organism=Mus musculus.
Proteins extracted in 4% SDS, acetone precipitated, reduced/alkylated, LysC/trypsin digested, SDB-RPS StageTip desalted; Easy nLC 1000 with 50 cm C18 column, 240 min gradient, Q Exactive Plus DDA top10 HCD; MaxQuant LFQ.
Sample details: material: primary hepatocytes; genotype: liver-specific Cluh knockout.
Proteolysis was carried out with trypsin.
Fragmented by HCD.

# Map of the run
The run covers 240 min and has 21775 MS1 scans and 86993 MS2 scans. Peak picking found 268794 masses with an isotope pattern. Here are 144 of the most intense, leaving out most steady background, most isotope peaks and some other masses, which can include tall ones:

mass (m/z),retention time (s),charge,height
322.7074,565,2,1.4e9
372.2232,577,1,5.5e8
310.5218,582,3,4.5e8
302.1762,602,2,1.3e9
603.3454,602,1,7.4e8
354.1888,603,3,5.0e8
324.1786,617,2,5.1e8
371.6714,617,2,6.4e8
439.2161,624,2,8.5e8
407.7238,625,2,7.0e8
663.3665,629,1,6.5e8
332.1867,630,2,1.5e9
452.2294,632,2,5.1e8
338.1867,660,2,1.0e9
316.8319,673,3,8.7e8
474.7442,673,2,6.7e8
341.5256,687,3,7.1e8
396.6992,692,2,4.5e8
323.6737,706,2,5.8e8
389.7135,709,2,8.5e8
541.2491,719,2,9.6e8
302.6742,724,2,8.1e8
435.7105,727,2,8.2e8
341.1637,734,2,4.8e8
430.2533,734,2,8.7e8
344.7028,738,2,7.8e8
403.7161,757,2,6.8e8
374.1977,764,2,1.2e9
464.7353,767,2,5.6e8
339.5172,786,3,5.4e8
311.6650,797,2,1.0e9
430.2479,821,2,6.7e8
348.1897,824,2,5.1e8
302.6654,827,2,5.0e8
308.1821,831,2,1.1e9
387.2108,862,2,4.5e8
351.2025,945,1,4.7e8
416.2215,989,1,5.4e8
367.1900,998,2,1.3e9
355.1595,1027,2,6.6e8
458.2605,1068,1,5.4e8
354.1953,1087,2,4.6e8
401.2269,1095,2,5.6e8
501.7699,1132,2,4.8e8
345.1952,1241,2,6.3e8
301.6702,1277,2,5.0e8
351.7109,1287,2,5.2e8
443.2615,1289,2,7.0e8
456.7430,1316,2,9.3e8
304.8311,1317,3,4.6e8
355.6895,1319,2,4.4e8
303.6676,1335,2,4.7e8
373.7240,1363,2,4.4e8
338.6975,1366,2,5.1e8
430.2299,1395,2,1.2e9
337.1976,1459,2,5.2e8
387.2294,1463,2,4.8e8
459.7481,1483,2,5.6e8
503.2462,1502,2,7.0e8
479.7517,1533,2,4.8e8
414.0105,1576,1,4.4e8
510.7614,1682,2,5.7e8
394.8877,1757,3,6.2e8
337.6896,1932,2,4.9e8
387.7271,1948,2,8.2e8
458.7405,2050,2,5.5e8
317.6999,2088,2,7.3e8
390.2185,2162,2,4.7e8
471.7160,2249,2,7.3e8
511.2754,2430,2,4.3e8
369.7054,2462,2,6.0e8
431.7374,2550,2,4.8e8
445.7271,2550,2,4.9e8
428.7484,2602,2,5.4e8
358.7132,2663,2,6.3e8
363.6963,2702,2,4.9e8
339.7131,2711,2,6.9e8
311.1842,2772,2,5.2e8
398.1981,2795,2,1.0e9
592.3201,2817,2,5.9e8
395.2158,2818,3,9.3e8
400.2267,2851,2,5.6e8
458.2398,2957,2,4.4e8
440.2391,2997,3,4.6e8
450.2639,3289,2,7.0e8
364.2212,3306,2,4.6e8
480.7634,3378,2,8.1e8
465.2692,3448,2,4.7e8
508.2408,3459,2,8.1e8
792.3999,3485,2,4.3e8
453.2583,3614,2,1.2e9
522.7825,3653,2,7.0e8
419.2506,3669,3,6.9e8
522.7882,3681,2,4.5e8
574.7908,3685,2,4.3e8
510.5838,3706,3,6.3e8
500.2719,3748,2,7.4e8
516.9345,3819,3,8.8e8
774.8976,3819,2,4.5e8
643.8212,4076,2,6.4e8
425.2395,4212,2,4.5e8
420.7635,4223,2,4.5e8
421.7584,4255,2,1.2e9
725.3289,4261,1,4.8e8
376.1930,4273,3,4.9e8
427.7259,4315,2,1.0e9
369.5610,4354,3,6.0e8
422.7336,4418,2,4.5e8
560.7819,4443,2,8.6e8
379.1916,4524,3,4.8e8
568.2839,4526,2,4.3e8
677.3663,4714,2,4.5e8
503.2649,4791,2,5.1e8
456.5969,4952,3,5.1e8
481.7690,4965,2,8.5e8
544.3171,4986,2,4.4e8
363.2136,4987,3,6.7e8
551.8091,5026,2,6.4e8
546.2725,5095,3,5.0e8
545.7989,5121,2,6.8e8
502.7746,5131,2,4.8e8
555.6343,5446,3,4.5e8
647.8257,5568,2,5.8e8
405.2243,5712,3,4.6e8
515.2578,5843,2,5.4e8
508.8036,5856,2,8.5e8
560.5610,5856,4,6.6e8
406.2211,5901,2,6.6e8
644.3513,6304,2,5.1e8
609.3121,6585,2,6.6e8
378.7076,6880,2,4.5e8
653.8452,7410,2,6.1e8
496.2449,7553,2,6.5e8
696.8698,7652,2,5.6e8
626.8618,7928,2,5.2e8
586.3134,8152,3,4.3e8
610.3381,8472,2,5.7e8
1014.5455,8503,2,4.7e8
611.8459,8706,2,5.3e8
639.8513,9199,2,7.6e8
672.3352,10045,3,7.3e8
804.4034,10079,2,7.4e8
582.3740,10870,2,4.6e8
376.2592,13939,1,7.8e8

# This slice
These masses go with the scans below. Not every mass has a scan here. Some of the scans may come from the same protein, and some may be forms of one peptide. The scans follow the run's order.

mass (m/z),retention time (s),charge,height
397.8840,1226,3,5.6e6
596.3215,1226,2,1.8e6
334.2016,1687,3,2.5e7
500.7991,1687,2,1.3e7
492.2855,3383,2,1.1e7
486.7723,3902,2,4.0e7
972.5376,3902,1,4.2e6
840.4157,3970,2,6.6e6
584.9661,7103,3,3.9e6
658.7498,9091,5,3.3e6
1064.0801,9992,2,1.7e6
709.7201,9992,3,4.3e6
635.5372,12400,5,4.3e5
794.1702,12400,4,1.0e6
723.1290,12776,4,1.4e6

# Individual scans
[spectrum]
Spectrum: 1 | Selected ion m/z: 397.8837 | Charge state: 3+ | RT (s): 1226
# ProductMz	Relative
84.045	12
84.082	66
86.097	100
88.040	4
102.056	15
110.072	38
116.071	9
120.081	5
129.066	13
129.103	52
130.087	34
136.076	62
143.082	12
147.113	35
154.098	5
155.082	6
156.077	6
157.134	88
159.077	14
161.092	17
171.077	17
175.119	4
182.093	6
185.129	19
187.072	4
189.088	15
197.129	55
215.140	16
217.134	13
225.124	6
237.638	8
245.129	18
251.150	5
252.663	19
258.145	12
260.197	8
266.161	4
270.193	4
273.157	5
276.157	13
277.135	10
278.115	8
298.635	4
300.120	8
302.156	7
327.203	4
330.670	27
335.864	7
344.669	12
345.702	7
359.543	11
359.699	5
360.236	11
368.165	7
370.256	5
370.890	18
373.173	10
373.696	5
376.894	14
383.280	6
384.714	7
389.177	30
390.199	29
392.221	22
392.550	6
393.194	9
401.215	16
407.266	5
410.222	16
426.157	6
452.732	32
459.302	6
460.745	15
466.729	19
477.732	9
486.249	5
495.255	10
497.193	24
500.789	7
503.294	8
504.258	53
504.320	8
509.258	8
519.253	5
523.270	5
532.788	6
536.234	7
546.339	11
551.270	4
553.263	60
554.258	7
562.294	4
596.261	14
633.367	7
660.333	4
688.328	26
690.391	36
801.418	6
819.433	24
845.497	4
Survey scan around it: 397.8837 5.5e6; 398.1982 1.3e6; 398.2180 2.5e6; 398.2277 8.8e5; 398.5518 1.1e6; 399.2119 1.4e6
Suggested sequence: DAHRAHPFIK (prob. 99%)
Source protein: Coatomer subunit epsilon (Cope, O89079)
Peak annotations: 84.082 K-NH3 immonium; 86.097 L/I immonium; 88.040 a1+; 110.072 H immonium; 120.081 F immonium; 129.103 y1-H2O+; 130.087 y1-NH3+; 147.113 y1+; 159.077 a2+; 187.072 b2+; 252.663 y4++; 260.197 y2+; 335.864 y8+++; 344.669 b6++; 359.543 y9+++; 393.194 b7++; 407.266 y3+; 466.729 b8++; 503.294 y8++; 504.320 y4+; 523.270 b9++; 551.270 b5+; 660.333 a6+; 688.328 b6+

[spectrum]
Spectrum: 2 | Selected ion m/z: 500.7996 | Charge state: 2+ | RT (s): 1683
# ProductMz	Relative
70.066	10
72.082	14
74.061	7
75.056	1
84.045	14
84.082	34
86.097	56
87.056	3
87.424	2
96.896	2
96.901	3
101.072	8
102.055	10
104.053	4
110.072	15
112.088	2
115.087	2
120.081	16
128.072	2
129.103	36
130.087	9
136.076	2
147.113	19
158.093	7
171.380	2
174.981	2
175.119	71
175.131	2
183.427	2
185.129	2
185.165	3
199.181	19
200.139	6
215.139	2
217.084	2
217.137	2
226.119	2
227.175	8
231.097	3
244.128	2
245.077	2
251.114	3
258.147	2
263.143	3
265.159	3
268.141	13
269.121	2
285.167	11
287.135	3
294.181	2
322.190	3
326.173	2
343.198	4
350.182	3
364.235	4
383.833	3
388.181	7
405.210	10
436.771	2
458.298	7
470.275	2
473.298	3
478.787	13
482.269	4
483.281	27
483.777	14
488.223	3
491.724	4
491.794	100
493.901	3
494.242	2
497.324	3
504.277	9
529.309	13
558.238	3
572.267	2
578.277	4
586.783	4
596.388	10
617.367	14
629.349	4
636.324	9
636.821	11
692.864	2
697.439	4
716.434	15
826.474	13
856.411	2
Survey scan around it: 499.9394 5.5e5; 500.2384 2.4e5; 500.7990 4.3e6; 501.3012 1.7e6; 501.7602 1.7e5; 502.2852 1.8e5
Suggested sequence: QRVLVTER (prob. 99%)
Source protein: Haptoglobin (Hp, Q61646)
Peak annotations: 72.082 V immonium; 74.061 T immonium; 84.045 E-H2O immonium; 86.097 L/I immonium; 101.072 a1+; 102.055 E immonium; 112.088 R-NH3 immonium; 158.093 y1-NH3+; 175.119 y1+; 231.097 TE internal; 244.128 y4-NH3++; 268.141 b2-NH3+; 285.167 b2+; 287.135 y2-NH3+; 388.181 y3-NH3+; 405.210 y3+; 436.771 y7++; 491.794 precursor-H2O++; 497.324 b4+; 504.277 y4+; 596.388 b5+; 617.367 y5+; 697.439 b6+; 716.434 y6+; 826.474 b7+

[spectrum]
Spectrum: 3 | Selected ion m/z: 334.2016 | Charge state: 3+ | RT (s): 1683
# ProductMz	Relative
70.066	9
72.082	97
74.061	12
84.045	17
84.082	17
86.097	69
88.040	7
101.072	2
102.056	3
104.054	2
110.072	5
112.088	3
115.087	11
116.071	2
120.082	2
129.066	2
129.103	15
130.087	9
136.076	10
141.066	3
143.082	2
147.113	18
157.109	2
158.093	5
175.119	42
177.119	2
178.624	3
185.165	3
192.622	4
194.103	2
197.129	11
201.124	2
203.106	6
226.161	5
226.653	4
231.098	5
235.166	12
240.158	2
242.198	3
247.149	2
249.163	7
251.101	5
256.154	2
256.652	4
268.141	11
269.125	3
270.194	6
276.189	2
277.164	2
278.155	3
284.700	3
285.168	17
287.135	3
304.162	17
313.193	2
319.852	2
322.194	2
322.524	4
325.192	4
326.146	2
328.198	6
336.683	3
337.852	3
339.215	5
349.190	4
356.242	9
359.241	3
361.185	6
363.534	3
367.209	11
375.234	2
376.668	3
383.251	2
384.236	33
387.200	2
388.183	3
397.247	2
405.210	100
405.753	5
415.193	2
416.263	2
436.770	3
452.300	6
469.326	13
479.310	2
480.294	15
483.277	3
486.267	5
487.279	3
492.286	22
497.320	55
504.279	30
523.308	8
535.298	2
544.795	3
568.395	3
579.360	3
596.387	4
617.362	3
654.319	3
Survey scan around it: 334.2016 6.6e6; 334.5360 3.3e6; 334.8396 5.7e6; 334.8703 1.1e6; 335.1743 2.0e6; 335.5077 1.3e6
Same neutral mass as scan 2, in a different charge state and at about the same time. Shared peaks include scan 2's b2+, b4+, b5+, y1+, y3+, y4+, y5+ and y7++.
Suggested sequence: QRVLVTER (prob. 99%)
Source protein: Haptoglobin (Hp, Q61646)
Peak annotations: 72.082 V immonium; 74.061 T immonium; 84.045 E-H2O immonium; 86.097 L/I immonium; 101.072 a1+; 102.056 E immonium; 112.088 R-NH3 immonium; 157.109 y1-H2O+; 158.093 y1-NH3+; 175.119 y1+; 192.622 b3++; 194.103 y3-H2O++; 201.124 VT internal; 203.106 y3++; 231.098 TE internal; 240.158 b4-H2O++; 249.163 b4++; 268.141 b2-NH3+; 285.168 b2+; 287.135 y2-NH3+; 304.162 y2+; 328.198 precursor-H2O+++; 356.242 a3+; 367.209 b3-NH3+; 384.236 b3+; 387.200 y3-H2O+; 388.183 y3-NH3+; 405.210 y3+; 436.770 y7++; 469.326 a4+; 479.310 b4-H2O+; 480.294 b4-NH3+; 486.267 y4-H2O+; 497.320 b4+; 504.279 y4+; 568.395 a5+; 579.360 b5-NH3+; 596.387 b5+; 617.362 y5+

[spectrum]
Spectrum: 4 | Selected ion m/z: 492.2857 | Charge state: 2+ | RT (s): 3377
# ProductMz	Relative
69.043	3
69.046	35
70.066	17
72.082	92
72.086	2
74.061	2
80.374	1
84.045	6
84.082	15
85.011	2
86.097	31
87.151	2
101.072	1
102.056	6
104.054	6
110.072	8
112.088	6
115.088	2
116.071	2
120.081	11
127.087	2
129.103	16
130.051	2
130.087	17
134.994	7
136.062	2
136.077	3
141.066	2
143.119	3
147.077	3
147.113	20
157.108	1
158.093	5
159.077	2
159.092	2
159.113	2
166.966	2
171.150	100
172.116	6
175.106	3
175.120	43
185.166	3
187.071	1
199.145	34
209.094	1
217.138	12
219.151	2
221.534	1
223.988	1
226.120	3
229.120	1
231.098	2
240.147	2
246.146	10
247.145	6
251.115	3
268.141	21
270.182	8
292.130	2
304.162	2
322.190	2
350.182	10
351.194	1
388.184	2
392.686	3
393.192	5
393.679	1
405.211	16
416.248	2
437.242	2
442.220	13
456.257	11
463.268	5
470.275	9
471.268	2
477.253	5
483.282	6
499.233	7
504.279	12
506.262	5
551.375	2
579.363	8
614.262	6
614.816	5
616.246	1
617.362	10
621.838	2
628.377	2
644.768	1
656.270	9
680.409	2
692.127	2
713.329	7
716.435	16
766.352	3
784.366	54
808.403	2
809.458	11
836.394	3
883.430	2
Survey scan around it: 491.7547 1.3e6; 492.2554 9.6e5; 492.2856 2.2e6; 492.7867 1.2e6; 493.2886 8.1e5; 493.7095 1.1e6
Relative to scan 3, the neutral mass is about 17.03 Da lighter. Recurring here: scan 3's y1+, y2+, y3+, y4+ and y5+. Shifted by that mass: that scan's b2+ to 268.141, b5+ to 579.363.
Suggested sequence: [-17.0265]-QRVLVTER (prob. 99%)
Source protein: Haptoglobin (Hp, Q61646)
Peak annotations: 72.082 V immonium; 74.061 T immonium; 84.045 a1+; 86.097 L/I immonium; 101.072 Q immonium; 102.056 E immonium; 112.088 R-NH3 immonium; 157.108 y1-H2O+; 158.093 y1-NH3+; 175.120 y1+; 240.147 a2+; 251.115 b2-NH3+; 268.141 b2+; 304.162 y2+; 350.182 b3-NH3+; 388.184 y3-NH3+; 405.211 y3+; 463.268 b4-NH3+; 483.282 precursor-H2O++; 504.279 y4+; 579.363 b5+; 617.362 y5+; 680.409 b6+; 716.435 y6+; 809.458 b7+

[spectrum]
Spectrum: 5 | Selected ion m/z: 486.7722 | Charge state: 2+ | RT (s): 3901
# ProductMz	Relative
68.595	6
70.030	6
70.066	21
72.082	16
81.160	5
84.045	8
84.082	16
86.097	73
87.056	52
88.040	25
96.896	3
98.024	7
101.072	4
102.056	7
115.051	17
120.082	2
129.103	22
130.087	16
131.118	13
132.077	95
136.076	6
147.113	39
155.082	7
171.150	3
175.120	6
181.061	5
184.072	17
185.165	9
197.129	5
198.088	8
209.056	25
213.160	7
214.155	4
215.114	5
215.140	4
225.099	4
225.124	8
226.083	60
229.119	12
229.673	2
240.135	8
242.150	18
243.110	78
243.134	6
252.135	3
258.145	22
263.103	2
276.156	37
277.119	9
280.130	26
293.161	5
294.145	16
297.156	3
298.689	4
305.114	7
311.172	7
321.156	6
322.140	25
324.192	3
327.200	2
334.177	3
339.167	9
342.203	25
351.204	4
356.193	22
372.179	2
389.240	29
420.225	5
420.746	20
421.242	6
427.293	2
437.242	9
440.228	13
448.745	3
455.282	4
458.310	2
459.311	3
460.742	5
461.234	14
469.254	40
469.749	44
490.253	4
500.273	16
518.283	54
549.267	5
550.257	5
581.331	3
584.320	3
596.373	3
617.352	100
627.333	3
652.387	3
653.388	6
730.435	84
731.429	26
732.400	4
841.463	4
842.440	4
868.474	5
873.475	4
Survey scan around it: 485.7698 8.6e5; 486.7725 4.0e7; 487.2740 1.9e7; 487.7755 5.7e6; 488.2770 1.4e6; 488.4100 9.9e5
Suggested sequence: NQLVEIEK (prob. 99%)
Source protein: Haptoglobin (Hp, Q61646)
Peak annotations: 72.082 V immonium; 84.045 E-H2O immonium; 84.082 K-NH3 immonium; 86.097 L/I immonium; 87.056 a1+; 101.072 Q immonium; 102.056 E immonium; 129.103 y1-H2O+; 130.087 y1-NH3+; 147.113 y1+; 185.165 LV-CO internal; 213.160 LV internal; 214.155 QL-CO internal; 215.114 a2+; 215.140 EI-CO internal; 225.099 b2-H2O+; 225.124 EI-H2O internal; 226.083 b2-NH3+; 229.119 VE internal; 242.150 QL internal; 243.110 b2+; 243.134 EI internal; 258.145 y2-H2O+; 276.156 y2+; 324.192 LVE-H2O internal; 339.167 b3-NH3+; 342.203 LVE internal; 356.193 b3+; 372.179 EIE internal; 389.240 y3+; 420.746 y7-H2O++; 421.242 y7-NH3++; 500.273 y4-H2O+; 518.283 y4+; 617.352 y5+; 730.435 y6+; 841.463 y7-NH3+

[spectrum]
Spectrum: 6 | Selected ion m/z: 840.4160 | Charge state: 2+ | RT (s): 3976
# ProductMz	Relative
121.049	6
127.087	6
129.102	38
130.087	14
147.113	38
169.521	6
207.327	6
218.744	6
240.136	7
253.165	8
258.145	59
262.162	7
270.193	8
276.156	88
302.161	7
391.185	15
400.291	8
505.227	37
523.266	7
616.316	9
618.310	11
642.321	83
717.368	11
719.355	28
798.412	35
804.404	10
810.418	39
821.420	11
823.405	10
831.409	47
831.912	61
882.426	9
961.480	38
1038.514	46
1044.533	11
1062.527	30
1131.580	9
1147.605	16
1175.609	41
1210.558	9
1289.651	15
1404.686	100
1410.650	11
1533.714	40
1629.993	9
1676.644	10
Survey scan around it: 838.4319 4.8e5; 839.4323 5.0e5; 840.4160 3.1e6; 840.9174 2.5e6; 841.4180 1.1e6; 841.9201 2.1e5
Suggested sequence: LRAEGDGVYTLNDEK (prob. 99%)
Source protein: Haptoglobin (Hp, Q61646)
Peak annotations: 129.102 y1-H2O+; 130.087 y1-NH3+; 147.113 y1+; 253.165 b2-NH3+; 258.145 y2-H2O+; 270.193 b2+; 276.156 y2+; 391.185 y3+; 505.227 y4+; 618.310 y5+; 642.321 b6+; 719.355 y6+; 798.412 b8+; 831.409 precursor-H2O++; 831.912 precursor-NH3++; 882.426 y7+; 961.480 b9+; 1038.514 y9+; 1062.527 b10+; 1175.609 b11+; 1210.558 y11+; 1289.651 b12+; 1404.686 b13+; 1410.650 y13+; 1533.714 b14+

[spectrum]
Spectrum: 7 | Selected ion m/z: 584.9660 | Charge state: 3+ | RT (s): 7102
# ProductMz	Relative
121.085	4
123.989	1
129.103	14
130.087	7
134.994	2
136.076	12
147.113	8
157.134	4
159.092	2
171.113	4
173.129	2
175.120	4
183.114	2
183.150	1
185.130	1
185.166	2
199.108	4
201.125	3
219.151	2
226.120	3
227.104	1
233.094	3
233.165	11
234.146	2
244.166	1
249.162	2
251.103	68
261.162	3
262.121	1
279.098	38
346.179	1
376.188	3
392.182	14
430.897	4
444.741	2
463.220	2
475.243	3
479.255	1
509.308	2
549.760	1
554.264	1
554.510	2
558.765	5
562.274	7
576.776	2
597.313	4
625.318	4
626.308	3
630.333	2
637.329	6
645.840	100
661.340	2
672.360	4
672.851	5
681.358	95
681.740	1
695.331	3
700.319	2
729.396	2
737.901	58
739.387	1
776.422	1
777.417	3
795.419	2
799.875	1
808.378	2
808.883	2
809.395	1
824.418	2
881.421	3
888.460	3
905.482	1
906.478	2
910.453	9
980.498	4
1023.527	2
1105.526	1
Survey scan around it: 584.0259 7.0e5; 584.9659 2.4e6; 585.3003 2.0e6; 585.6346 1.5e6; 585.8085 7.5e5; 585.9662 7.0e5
Suggested sequence: DYIAPGRVGYVSGWGR (prob. 99%)
Source protein: Haptoglobin (Hp, Q61646)
Peak annotations: 136.076 Y immonium; 157.134 IA-CO internal; 159.092 W immonium; 175.120 y1+; 185.130 IA internal; 226.120 APG internal; 251.103 a2+; 279.098 b2+; 392.182 b3+; 463.220 b4+; 475.243 y4+; 562.274 y5+; 597.313 y11++; 630.333 PGRVGY internal; 637.329 y12-NH3++; 645.840 y12++; 661.340 y6+; 672.360 y13-H2O++; 672.851 y13-NH3++; 681.358 y13++; 737.901 y14++; 881.421 y8+; 980.498 y9+

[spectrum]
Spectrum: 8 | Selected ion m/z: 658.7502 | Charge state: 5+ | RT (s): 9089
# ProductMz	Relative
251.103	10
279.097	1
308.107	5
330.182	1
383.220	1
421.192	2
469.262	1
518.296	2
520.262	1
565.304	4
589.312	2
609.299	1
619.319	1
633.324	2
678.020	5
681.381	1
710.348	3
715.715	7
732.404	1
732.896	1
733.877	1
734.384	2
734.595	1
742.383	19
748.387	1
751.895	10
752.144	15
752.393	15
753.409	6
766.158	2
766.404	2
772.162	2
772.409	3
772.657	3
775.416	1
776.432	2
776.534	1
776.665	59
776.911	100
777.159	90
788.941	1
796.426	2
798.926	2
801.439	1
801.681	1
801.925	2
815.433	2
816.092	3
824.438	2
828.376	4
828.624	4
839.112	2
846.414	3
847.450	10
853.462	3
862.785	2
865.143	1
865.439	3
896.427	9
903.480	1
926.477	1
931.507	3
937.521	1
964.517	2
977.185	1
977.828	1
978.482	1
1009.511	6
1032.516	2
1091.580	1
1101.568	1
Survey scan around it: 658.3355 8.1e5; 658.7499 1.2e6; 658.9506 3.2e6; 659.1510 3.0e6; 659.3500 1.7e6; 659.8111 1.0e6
Suggested sequence: unidentified

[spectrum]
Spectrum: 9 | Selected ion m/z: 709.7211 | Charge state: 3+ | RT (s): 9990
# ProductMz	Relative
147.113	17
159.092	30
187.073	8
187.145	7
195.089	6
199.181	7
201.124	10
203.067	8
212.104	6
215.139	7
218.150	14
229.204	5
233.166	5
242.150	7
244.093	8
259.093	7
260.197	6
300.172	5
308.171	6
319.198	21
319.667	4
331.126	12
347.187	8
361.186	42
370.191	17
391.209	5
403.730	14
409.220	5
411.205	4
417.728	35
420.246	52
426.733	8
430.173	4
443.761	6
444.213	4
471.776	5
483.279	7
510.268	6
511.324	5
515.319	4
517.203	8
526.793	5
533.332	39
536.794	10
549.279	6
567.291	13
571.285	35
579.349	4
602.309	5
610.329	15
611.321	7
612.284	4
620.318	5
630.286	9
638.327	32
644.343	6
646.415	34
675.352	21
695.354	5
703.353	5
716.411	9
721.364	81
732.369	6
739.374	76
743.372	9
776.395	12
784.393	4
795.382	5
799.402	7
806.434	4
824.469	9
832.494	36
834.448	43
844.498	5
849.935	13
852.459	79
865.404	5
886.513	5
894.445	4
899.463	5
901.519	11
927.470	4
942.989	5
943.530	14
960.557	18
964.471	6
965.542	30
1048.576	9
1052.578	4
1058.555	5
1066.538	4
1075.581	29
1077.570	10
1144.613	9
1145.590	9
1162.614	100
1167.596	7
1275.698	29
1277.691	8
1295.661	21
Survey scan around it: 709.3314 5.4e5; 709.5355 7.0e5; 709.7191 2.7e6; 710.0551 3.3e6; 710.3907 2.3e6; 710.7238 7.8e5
Suggested sequence: HGLTTGATLISDQWLLTTAK (prob. 99%)
Source protein: Haptoglobin (Hp, Q61646)
Peak annotations: 147.113 y1+; 159.092 W immonium; 187.145 LT-CO internal; 195.089 b2+; 201.124 y2-NH3+; 203.067 SD internal; 215.139 LT internal; 218.150 y2+; 244.093 DQ internal; 300.172 WL internal; 308.171 b3+; 319.198 y3+; 319.667 b7++; 331.126 SDQ internal; 361.186 b8-H2O++; 370.191 b8++; 391.209 b4-H2O+; 409.220 b4+; 417.728 b9-H2O++; 420.246 y4+; 426.733 b9++; 430.173 DQW internal; 444.213 ISDQ internal; 471.776 y8-H2O++; 483.279 b10++; 510.268 b5+; 515.319 y5-H2O+; 517.203 SDQW internal; 526.793 b11++; 533.332 y5+; 549.279 b6-H2O+; 567.291 b6+; 610.329 a7+; 620.318 b7-H2O+; 638.327 b7+; 646.415 y6+; 721.364 b8-H2O+; 732.369 b14-H2O++; 739.374 b8+; 824.469 a9+; 832.494 y7+; 834.448 b9-H2O+; 852.459 b9+; 943.530 y8-NH3+; 960.557 y8+; 965.542 b10+; 1052.578 b11+; 1058.555 y9-NH3+; 1075.581 y9+; 1145.590 y10-NH3+; 1162.614 y10+; 1167.596 b12+; 1275.698 y11+; 1295.661 b13+

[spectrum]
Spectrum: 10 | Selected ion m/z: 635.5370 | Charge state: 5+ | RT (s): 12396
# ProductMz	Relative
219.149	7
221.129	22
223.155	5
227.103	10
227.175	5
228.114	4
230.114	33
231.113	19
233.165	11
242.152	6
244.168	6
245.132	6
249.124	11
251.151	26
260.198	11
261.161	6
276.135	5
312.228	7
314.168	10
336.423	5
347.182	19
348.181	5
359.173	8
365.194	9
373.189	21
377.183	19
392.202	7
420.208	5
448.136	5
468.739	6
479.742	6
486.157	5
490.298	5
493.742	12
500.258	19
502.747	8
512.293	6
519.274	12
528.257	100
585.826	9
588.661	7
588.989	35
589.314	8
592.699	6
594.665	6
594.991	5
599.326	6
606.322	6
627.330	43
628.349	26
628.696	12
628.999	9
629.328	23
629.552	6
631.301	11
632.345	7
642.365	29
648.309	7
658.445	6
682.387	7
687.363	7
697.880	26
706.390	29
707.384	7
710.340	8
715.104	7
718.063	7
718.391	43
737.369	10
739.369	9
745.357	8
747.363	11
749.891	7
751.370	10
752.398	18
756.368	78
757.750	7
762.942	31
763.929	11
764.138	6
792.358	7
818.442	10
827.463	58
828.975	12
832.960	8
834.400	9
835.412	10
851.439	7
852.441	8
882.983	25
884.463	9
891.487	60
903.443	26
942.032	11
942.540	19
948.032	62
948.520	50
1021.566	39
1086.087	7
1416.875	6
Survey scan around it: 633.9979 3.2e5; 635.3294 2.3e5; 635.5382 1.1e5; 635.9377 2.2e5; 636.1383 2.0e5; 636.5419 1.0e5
Suggested sequence: HLNYVEFTQFLQELQLEHARQAFALK (prob. 99%)
Source protein: Electrogenic aspartate/glutamate antiporter SLC25A12, mitochondrial (Slc25a12, Q8BH59)
Peak annotations: 221.129 FT-CO internal; 223.155 a2+; 230.114 TQ internal; 231.113 FT-H2O internal; 233.165 FL-CO internal; 242.152 LQ internal; 249.124 FT internal; 251.151 b2+; 260.198 y2+; 261.161 FL internal; 276.135 QF internal; 314.168 b5++; 347.182 b3-H2O+; 365.194 b3+; 377.183 NYV internal; 493.742 b8-H2O++; 502.747 b8++; 528.257 b4+; 585.826 y10++; 594.665 y15+++; 627.330 b5+; 631.301 b10-H2O++; 642.365 y11++; 697.880 y12-NH3++; 706.390 y12++; 756.368 b6+; 757.750 y19+++; 762.942 y13++; 818.442 y14-H2O++; 827.463 y14++; 882.983 y15-NH3++; 891.487 y15++; 903.443 b7+; 948.032 y16++; 1021.566 y17++

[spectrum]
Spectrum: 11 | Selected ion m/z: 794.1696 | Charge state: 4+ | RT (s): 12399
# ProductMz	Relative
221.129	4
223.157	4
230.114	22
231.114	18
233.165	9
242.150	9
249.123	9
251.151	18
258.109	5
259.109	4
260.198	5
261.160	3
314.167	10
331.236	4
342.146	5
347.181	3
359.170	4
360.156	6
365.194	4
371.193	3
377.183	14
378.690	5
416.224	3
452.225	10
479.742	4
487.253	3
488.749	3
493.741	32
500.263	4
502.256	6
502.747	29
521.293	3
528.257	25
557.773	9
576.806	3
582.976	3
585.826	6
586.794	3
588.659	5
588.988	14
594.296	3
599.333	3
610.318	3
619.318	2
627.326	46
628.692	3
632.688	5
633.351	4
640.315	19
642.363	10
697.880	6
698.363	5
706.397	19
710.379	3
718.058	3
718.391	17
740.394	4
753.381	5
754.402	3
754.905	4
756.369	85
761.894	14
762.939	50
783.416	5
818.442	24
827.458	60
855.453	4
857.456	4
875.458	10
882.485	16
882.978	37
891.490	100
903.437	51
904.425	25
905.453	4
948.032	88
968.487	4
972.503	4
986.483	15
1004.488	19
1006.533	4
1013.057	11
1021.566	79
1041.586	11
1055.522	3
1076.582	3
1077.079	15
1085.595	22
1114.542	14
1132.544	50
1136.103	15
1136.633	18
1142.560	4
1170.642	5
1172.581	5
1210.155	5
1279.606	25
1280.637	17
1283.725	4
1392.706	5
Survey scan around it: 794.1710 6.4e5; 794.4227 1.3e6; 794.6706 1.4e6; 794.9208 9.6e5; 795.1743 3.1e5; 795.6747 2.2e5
The same neutral mass as scan 10, at another charge and at about the same time. Recurring here: that scan's y10++, y11++, y12++, y13++, y14++, y15++, y16++ and y17++.
Suggested sequence: HLNYVEFTQFLQELQLEHARQAFALK (prob. 99%)
Source protein: Electrogenic aspartate/glutamate antiporter SLC25A12, mitochondrial (Slc25a12, Q8BH59)
Peak annotations: 221.129 FT-CO internal; 223.157 a2+; 230.114 TQ internal; 231.114 FT-H2O internal; 233.165 FL-CO internal; 242.150 LQ internal; 249.123 FT internal; 251.151 b2+; 258.109 QE internal; 260.198 y2+; 261.160 FL internal; 314.167 b5++; 331.236 y3+; 347.181 b3-H2O+; 365.194 b3+; 371.193 LQE internal; 377.183 NYV internal; 378.690 b6++; 452.225 b7++; 493.741 b8-H2O++; 500.263 a4+; 502.747 b8++; 528.257 b4+; 557.773 b9-H2O++; 585.826 y10++; 599.333 a5+; 627.326 b5+; 640.315 b10++; 642.363 y11++; 697.880 y12-NH3++; 706.397 y12++; 756.369 b6+; 762.939 y13++; 827.458 y14++; 882.485 y15-H2O++; 882.978 y15-NH3++; 891.490 y15++; 903.437 b7+; 948.032 y16++; 986.483 b8-H2O+; 1004.488 b8+; 1013.057 y17-NH3++; 1021.566 y17++; 1076.582 y18-H2O++; 1077.079 y18-NH3++; 1085.595 y18++; 1114.542 b9-H2O+; 1132.544 b9+; 1170.642 y10+; 1279.606 b10+; 1283.725 y11+; 1392.706 b11+

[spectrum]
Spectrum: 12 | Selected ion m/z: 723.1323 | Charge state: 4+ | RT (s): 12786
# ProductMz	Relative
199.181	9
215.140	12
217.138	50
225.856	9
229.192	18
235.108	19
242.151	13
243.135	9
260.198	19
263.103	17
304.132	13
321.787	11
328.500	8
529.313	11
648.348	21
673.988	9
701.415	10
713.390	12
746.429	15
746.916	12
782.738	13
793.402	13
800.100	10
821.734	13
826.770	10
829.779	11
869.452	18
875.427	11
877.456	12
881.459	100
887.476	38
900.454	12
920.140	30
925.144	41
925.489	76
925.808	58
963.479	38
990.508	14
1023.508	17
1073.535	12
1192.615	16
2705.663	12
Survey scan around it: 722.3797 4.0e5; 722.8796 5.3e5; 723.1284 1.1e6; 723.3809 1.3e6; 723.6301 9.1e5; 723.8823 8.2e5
Suggested sequence: unidentified

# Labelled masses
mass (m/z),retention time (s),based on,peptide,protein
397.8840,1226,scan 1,DAHRAHPFIK,Cope
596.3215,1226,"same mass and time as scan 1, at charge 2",DAHRAHPFIK,Cope
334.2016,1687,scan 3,QRVLVTER,Hp
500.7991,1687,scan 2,QRVLVTER,Hp
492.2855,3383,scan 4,[-17.0265]-QRVLVTER,Hp
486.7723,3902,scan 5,NQLVEIEK,Hp
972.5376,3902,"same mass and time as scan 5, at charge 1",NQLVEIEK,Hp
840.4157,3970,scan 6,LRAEGDGVYTLNDEK,Hp
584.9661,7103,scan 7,DYIAPGRVGYVSGWGR,Hp
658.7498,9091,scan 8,unknown,-
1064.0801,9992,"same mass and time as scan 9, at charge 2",HGLTTGATLISDQWLLTTAK,Hp
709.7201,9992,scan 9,HGLTTGATLISDQWLLTTAK,Hp
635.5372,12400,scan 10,HLNYVEFTQFLQELQLEHARQAFALK,Slc25a12
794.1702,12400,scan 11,HLNYVEFTQFLQELQLEHARQAFALK,Slc25a12
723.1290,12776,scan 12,unknown,-

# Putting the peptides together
- Scans 2, 3, 4, 5, 6, 7 and 9: 5 peptides of Haptoglobin (Hp, Q61646). These scans cover residues 58-72, 124-143, 169-176, 195-202 and 212-227 of its 347 residues.